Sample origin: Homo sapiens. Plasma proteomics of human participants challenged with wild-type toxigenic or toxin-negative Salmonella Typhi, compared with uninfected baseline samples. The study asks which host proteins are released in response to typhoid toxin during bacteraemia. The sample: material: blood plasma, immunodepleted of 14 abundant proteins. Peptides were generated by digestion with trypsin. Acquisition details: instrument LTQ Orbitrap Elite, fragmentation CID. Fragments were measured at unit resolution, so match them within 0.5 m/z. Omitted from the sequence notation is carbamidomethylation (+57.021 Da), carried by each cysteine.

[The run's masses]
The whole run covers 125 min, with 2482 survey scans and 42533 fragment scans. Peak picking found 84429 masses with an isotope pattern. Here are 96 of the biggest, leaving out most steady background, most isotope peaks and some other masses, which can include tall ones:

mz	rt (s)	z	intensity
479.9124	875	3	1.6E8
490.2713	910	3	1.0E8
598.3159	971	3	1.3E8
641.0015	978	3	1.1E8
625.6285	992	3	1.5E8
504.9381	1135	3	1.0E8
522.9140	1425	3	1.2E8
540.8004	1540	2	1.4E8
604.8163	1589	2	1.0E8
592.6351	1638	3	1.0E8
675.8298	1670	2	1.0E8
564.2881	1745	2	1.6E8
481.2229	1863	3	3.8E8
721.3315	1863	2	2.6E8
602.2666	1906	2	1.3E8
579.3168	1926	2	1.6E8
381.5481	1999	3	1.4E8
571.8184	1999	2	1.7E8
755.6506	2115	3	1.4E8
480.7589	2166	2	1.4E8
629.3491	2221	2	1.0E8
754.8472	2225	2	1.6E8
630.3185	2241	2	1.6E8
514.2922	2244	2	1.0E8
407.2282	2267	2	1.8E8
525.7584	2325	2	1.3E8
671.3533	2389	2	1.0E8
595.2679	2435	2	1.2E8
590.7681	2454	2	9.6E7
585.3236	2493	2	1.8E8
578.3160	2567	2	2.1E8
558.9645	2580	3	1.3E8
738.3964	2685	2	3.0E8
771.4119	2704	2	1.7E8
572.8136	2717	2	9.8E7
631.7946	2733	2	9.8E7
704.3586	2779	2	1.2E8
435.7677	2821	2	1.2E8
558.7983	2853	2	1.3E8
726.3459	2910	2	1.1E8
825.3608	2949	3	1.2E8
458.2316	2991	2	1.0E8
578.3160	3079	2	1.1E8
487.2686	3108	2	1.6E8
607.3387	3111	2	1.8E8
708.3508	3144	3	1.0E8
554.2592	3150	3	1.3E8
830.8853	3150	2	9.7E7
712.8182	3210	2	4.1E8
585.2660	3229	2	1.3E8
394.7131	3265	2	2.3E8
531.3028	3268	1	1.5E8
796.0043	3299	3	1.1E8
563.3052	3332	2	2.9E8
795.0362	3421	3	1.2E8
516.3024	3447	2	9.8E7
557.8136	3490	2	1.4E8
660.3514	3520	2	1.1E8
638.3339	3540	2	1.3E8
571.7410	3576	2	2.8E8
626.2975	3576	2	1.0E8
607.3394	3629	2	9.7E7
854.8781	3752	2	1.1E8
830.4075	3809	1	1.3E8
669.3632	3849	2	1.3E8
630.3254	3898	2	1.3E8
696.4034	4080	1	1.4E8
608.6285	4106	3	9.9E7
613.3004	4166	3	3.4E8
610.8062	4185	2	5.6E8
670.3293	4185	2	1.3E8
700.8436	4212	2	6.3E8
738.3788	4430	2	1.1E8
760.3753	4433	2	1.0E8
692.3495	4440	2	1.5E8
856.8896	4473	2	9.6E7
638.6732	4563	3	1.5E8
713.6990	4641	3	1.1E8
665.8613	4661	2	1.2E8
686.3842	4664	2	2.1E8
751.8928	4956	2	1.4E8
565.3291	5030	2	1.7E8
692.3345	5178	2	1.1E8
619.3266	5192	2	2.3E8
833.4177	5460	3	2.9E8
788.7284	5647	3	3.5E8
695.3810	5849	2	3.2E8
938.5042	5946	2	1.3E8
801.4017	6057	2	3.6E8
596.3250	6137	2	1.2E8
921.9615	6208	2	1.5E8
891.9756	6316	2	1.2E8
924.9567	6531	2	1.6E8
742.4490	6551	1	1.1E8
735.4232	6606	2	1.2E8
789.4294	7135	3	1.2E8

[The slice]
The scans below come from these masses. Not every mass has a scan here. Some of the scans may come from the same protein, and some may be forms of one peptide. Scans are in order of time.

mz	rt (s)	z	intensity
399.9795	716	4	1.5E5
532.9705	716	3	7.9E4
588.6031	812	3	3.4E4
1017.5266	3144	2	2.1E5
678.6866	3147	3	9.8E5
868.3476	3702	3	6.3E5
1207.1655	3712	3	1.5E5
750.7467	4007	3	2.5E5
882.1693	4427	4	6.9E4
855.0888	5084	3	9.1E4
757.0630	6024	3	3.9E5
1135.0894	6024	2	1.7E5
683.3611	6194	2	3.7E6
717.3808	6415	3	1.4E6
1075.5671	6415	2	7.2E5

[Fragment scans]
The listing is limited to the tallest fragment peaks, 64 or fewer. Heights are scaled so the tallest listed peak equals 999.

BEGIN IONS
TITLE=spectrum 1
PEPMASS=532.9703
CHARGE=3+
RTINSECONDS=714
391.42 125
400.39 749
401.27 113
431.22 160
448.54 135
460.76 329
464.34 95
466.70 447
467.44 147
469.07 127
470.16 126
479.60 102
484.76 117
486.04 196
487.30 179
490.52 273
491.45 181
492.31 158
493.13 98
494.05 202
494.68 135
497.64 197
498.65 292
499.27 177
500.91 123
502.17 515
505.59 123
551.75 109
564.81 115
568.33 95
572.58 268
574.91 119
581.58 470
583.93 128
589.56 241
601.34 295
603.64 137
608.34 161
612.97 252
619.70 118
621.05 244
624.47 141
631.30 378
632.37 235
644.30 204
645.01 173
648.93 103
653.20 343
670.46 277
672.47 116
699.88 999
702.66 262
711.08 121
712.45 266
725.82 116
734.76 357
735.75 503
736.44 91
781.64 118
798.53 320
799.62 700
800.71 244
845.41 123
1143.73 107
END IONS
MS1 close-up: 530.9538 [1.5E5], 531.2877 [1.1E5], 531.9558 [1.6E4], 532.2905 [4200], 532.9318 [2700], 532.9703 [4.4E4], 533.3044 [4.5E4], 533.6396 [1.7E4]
Peaks accounted for:
431.22	y3
448.54	b8^2
464.34	y8^2
466.70	y12^3
502.17	y4
581.58	y10^2
583.93	b11^2
601.34	y5
631.30	y11^2
670.46	b6
699.88	y12^2
734.76	y13^2
798.53	b7
799.62	y7
800.71	y7 13C
Call: KAHVSFKPTVAQQR
Estimated confidence: near certain, 99%
From: Inter-alpha-trypsin inhibitor heavy chain H2 (ITIH2, P19823)

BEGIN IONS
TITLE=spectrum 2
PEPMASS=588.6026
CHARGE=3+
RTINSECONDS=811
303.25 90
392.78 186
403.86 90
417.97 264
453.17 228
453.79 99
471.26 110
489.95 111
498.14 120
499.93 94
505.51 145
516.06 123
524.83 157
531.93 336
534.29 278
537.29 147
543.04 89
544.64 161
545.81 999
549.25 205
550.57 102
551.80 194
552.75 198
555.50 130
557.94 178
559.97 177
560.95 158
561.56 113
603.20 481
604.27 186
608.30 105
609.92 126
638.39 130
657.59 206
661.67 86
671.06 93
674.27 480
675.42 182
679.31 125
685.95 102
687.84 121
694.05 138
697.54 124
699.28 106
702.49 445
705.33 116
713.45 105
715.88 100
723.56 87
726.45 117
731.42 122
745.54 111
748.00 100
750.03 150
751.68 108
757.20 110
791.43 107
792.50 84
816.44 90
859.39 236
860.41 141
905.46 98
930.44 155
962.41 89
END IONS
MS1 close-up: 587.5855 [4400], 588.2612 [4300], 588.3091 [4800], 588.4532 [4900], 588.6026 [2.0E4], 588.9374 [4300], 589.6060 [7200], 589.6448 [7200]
Peaks accounted for:
303.25	y3
417.97	b4 or b8^2
453.17	b9^2
545.81	b11^2
603.20	y6
604.27	y6 13C
609.92	b13^2
638.39	y13^2
674.27	y7
675.42	y7 13C
702.49	y15^2
731.42	b15^2
859.39	y9
860.41	y9 13C
905.46	b9
930.44	y10
962.41	b10
Call: [Formyl]-FGQGAHHAAGQAGNEAGR
Estimated confidence: likely, 75%
From: Suprabasin (SBSN, Q6UWP8), if the peptide is right

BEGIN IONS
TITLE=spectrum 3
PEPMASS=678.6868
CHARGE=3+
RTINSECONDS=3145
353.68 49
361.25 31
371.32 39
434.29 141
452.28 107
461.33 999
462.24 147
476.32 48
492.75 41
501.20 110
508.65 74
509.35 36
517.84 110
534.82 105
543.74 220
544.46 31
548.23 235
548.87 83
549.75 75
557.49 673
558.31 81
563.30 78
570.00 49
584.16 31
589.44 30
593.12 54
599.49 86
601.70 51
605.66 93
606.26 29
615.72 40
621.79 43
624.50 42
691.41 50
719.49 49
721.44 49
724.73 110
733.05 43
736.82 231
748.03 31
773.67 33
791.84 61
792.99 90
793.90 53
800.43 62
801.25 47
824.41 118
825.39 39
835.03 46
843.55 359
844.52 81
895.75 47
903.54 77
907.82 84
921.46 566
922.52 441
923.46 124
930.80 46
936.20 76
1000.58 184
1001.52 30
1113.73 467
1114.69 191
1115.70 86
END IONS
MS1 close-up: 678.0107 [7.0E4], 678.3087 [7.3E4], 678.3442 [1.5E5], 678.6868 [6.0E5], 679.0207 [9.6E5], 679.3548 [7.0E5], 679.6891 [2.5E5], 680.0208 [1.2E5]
Peaks accounted for:
517.84	b10^2
548.23	b5
548.87	y9-H2O^2
599.49	b11^2
719.49	b7
724.73	b13^2 or y6
824.41	b15^2
921.46	b17-H2O^2
1000.58	y8
1001.52	y8 13C
Call: PYSTVGNSNNYLHLSVLR
Estimated confidence: very likely, 95%
From: Complement C3 (C3, P01024)

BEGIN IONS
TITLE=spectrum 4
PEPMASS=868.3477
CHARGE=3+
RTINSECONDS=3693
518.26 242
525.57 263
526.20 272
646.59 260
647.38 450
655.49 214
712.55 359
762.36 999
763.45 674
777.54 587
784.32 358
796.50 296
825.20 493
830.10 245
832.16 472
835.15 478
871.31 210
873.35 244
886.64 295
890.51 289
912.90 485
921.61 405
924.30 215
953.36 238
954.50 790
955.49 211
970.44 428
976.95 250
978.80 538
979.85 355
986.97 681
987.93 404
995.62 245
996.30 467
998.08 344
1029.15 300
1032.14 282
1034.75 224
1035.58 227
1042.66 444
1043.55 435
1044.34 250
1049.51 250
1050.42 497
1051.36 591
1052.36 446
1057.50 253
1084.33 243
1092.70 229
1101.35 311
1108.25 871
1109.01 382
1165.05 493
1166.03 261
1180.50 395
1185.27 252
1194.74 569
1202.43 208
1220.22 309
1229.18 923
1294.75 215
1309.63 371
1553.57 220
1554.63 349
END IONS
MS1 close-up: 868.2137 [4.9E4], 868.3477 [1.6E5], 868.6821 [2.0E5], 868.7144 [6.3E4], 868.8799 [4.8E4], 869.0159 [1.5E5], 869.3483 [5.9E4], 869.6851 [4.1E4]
Peaks accounted for:
518.26	y4
526.20	b8^2 or y8^2
647.38	y5
655.49	b10^2
712.55	y11^2
762.36	y6
777.54	b12^2
796.50	y18^3
825.20	y13^2
830.10	y19^3
873.35	y7-NH3
890.51	y7
921.61	b14^2
954.50	b7
955.49	b7 13C
978.80	b15^2
986.97	y15^2
1050.42	y8
1051.36	y16^2 or b8
1101.35	y17^2
1108.25	b17^2
1165.05	b18^2
1180.50	b9
1229.18	b19^2
1309.63	b10
1553.57	b12
Call: DTWVEHWPEEDECQDEENQK
Estimated confidence: near certain, 99%
From: Complement C3 (C3, P01024)

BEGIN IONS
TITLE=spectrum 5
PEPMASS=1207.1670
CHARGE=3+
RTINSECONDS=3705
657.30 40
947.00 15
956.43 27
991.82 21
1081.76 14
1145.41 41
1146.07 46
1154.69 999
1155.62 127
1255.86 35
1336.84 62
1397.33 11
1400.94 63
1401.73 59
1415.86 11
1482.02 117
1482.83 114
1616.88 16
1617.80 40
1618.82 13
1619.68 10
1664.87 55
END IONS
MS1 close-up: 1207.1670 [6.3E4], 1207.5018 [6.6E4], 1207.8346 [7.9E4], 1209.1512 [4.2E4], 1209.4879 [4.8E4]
Peaks accounted for:
1145.41	b20-H2O^2
1154.69	b20^2
1255.86	b22^2
1336.84	y24^2
1400.94	y25^2
Call: VPLKHELEMSKESEHDSDESSDDDSDSEEPSK selected as M+2
Estimated confidence: toss-up, 60%
Also possible: CCPECISRNGYCVYEETGEFMSSNASEVKR (long shot, 15%)
From: Receptor-type tyrosine-protein phosphatase C (PTPRC, P08575), if the peptide is right

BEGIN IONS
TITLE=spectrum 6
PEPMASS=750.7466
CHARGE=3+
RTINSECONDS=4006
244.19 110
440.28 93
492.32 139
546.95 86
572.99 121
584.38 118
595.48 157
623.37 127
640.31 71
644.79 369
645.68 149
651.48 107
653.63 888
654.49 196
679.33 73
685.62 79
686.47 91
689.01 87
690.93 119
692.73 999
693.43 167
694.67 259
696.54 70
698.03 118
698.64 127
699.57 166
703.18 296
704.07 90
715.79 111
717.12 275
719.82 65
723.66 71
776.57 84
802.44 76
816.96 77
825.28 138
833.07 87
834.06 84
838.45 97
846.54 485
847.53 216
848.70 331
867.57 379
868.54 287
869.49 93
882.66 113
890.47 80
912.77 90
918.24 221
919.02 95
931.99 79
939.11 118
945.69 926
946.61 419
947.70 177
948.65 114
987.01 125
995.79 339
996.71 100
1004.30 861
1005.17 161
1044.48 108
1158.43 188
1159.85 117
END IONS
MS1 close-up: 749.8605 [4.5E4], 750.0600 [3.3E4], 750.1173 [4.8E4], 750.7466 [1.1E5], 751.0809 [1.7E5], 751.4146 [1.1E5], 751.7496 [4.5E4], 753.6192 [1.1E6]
Peaks accounted for:
244.19	y2
546.95	b10^2
584.38	y5
653.63	b12^2
692.73	y12^2
699.57	y6
703.18	b13^2
776.57	b14^2
846.54	y7
847.53	y7 13C
848.70	y15^2
867.57	b8
945.69	y8
946.61	y8 13C
1004.30	b18^2
Call: KVVNNSPQPQNVVFDVQIPK
Estimated confidence: near certain, 99%
From: Inter-alpha-trypsin inhibitor heavy chain H2 (ITIH2, P19823)

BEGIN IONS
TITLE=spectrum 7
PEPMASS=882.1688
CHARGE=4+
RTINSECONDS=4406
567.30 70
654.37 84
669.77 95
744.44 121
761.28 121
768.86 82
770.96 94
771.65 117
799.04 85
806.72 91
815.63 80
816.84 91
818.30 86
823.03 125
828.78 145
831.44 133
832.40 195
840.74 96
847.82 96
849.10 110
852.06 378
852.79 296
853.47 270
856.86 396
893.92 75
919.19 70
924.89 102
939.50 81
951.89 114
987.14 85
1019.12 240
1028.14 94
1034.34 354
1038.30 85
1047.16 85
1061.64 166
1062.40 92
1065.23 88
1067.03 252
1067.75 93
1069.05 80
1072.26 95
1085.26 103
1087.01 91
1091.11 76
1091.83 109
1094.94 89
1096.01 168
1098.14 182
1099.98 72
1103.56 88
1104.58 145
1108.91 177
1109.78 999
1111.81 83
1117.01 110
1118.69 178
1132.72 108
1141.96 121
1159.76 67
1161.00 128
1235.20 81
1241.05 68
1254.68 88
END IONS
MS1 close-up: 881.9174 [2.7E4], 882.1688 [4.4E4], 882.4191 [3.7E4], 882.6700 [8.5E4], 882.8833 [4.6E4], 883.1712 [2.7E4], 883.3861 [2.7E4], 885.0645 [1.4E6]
Peaks accounted for:
823.03	b15^2
1099.98	b21-H2O^2
Call: FNNLFGKTGTYNVSTPEATSSSLENSSSASSLLN[Deamidated]
Estimated confidence: long shot, 20%
Also possible: FNNLFGKTGTYNVSTPEATSSSLEN[Deamidated]SSSASSLLN (long shot, 10%)
From: Adhesion G protein-coupled receptor F5 (ADGRF5, Q8IZF2), if the peptide is right

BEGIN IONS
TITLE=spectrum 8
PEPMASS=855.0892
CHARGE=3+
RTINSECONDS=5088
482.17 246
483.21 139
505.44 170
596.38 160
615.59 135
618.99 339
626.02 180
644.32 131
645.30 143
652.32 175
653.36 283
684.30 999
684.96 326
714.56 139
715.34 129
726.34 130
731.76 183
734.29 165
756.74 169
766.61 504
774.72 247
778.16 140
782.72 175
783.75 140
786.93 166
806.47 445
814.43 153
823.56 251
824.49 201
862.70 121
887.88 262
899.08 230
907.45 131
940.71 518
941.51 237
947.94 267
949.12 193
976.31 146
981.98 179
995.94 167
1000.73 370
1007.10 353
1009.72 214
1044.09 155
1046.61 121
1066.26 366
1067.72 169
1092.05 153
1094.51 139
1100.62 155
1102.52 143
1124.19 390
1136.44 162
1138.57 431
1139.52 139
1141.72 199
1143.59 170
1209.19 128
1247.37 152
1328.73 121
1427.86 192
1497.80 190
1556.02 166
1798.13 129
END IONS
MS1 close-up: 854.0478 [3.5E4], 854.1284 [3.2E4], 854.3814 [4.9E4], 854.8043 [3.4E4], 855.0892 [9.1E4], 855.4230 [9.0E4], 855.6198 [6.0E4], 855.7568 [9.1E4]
Peaks accounted for:
505.44	y9^2
596.38	b5-NH3
618.99	y12^2
653.36	y6
684.30	b6 or y20^3
756.74	y14^2
766.61	y7
774.72	y22^3
778.16	b15^2
806.47	y8-NH3
823.56	y8
940.71	y18^2
976.31	y19^2
1009.72	y9
1497.80	b14
Call: [Formyl]-VDRDVAPGTLCDVAGWGIVNHAGR
Estimated confidence: long shot, 35%
From: Complement factor D (CFD, P00746), if the peptide is right

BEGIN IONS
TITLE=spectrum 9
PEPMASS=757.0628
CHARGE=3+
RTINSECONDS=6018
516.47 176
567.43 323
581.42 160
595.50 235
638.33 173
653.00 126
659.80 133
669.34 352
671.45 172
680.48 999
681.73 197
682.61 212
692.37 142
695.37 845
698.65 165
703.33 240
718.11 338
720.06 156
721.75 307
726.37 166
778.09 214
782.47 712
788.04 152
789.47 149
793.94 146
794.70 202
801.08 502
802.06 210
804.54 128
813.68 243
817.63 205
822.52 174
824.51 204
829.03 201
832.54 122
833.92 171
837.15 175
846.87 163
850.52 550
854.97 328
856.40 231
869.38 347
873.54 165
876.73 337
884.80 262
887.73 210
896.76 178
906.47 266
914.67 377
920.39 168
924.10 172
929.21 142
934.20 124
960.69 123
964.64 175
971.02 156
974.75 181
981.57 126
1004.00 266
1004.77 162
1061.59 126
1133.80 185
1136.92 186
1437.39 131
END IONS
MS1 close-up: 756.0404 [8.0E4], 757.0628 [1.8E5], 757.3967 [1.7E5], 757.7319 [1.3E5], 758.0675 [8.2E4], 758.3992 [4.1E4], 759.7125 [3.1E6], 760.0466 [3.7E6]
Peaks accounted for:
567.43	y9^2
669.34	b6
680.48	y11^2
695.37	y5
782.47	b7
788.04	b14^2
801.08	y13^2
850.52	y14^2
869.38	b15^2
914.67	y15^2
934.20	b16^2
971.02	y16^2
1133.80	y9
Call: [Formyl]-NADLQVLKPEPELVYEDLR
Estimated confidence: likely, 70%
From: Polymeric immunoglobulin receptor (PIGR, P01833), if the peptide is right

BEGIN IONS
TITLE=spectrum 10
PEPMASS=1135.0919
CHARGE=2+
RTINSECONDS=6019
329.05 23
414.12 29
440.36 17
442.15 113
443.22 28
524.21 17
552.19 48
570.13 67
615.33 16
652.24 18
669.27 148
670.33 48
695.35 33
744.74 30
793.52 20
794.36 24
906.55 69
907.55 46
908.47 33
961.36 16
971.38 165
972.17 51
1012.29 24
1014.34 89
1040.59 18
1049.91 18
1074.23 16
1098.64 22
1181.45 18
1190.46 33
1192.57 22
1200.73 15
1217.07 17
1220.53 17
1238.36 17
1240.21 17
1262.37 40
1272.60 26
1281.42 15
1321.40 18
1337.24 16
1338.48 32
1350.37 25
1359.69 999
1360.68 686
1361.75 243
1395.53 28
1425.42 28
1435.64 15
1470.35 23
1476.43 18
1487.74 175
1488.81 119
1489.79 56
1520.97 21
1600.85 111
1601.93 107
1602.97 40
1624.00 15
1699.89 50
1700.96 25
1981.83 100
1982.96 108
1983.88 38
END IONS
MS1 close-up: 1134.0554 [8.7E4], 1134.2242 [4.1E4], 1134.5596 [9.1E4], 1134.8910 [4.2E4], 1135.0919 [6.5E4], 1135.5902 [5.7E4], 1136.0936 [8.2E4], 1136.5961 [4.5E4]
Peaks accounted for:
329.05	b3
414.12	a4
442.15	b4
443.22	b4 13C
552.19	b5-H2O
570.13	b5
652.24	b6-NH3
669.27	b6
670.33	b6 13C
695.35	y5
794.36	y6
971.38	y16^2
1359.69	y11
1360.68	y11 13C
1487.74	y12
1488.81	y12 13C
1600.85	y13
1601.93	y13 13C
1699.89	y14
1700.96	y14 13C
1981.83	b17
1982.96	b17 13C
Call: [Formyl]-NADLQVLKPEPELVYEDLR
Estimated confidence: very likely, 85%
From: Polymeric immunoglobulin receptor (PIGR, P01833)

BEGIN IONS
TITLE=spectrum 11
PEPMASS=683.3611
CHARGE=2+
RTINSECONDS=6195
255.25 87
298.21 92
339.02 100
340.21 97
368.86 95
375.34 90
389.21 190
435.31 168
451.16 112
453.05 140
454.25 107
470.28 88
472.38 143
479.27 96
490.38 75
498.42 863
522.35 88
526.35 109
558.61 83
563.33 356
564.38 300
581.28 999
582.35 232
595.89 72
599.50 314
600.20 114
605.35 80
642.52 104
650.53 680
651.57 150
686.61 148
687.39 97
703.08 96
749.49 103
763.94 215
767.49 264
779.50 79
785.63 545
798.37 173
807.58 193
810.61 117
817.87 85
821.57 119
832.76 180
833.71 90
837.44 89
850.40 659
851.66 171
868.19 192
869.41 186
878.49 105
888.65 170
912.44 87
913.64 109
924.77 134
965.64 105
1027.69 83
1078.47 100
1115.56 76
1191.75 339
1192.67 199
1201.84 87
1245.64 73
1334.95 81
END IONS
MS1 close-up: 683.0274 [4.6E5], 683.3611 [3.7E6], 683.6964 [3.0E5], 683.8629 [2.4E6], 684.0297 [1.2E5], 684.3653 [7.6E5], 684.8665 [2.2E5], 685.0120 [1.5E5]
Peaks accounted for:
435.31	b3-H2O
498.42	y4
563.33	b4-H2O
581.28	b4
582.35	b4 13C
595.89	y10^2
599.50	y5
686.61	y6
749.49	b6-H2O
767.49	b6
785.63	y7
850.40	b7-H2O
913.64	y8
965.64	b8
1027.69	y9
1191.75	b10
1192.67	b10 13C
Call: [Formyl]-FYNQVSTPLLR
Estimated confidence: very likely, 90%
From: Inter-alpha-trypsin inhibitor heavy chain H2 (ITIH2, P19823)

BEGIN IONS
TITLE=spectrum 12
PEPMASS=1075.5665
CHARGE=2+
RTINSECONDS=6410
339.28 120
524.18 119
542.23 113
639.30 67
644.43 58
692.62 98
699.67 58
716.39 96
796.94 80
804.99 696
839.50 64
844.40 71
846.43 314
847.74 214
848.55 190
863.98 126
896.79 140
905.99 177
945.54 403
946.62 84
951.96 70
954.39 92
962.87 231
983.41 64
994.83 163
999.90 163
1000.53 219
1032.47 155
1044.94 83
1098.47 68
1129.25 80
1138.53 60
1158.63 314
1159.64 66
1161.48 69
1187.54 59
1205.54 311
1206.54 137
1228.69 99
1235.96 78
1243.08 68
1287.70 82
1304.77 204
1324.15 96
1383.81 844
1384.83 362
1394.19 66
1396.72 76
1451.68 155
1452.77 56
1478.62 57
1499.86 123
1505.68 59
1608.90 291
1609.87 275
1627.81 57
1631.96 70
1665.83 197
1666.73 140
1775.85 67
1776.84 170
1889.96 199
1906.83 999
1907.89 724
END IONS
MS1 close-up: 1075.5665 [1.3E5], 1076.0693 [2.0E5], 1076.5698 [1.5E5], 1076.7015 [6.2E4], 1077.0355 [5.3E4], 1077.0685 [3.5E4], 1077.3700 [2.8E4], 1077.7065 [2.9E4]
Relative to scan 6, this peptide measures about 100.10 Da lighter. Shared peaks include scan 6's y7, y8 and y12^2.
Peaks accounted for:
339.28	y3-H2O
524.18	b5-H2O
542.23	b5
639.30	b6
692.62	y12^2
804.99	y14^2
839.50	y15-H2O^2
846.43	y7
945.54	y8
946.62	y8 13C
1158.63	y10
1159.64	y10 13C
1187.54	b11-H2O
1205.54	b11
1206.54	b11 13C
1287.70	b12-NH3
1304.77	b12
1383.81	y12
1384.83	y12 13C
1451.68	b13
1452.77	b13 13C
1608.90	y14
1609.87	y14 13C
1665.83	b15
1666.73	b15 13C
1775.85	b16-H2O
1776.84	b16-NH3
1889.96	b17-NH3
1906.83	b17
1907.89	b17 13C
Call: [Formyl]-VVNNSPQPQNVVFDVQIPK
Estimated confidence: very likely, 85%
From: Inter-alpha-trypsin inhibitor heavy chain H2 (ITIH2, P19823)

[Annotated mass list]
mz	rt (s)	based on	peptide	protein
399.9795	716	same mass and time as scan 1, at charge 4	KAHVSFKPTVAQQR	ITIH2
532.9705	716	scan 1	KAHVSFKPTVAQQR	ITIH2
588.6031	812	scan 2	[Formyl]-FGQGAHHAAGQAGNEAGR (uncertain)	SBSN, if the peptide is right
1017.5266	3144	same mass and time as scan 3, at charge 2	PYSTVGNSNNYLHLSVLR	C3
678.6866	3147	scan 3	PYSTVGNSNNYLHLSVLR	C3
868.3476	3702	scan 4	DTWVEHWPEEDECQDEENQK	C3
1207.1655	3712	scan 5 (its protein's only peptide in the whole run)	VPLKHELEMSKESEHDSDESSDDDSDSEEPSK selected as M+2 (uncertain)	PTPRC, if the peptide is right (rests on one peptide)
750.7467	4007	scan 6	KVVNNSPQPQNVVFDVQIPK	ITIH2
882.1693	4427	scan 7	FNNLFGKTGTYNVSTPEATSSSLENSSSASSLLN[Deamidated] (only a guess)	ADGRF5, if the peptide is right
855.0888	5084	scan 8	[Formyl]-VDRDVAPGTLCDVAGWGIVNHAGR (only a guess)	CFD, if the peptide is right
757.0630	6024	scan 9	[Formyl]-NADLQVLKPEPELVYEDLR (uncertain)	PIGR, if the peptide is right
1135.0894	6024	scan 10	[Formyl]-NADLQVLKPEPELVYEDLR	PIGR
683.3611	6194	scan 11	[Formyl]-FYNQVSTPLLR	ITIH2
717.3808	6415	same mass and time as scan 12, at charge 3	[Formyl]-VVNNSPQPQNVVFDVQIPK	ITIH2
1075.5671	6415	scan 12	[Formyl]-VVNNSPQPQNVVFDVQIPK	ITIH2

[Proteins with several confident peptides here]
- Scans 1, 6, 11 and 12: 4 peptides of Inter-alpha-trypsin inhibitor heavy chain H2 (ITIH2, P19823). These scans cover residues 93-112, 246-259 and 489-499 of its 946 residues.
- Scans 3 and 4: 2 peptides of Complement C3 (C3, P01024). These scans cover residues 445-462 and 1625-1644 of its 1663 residues.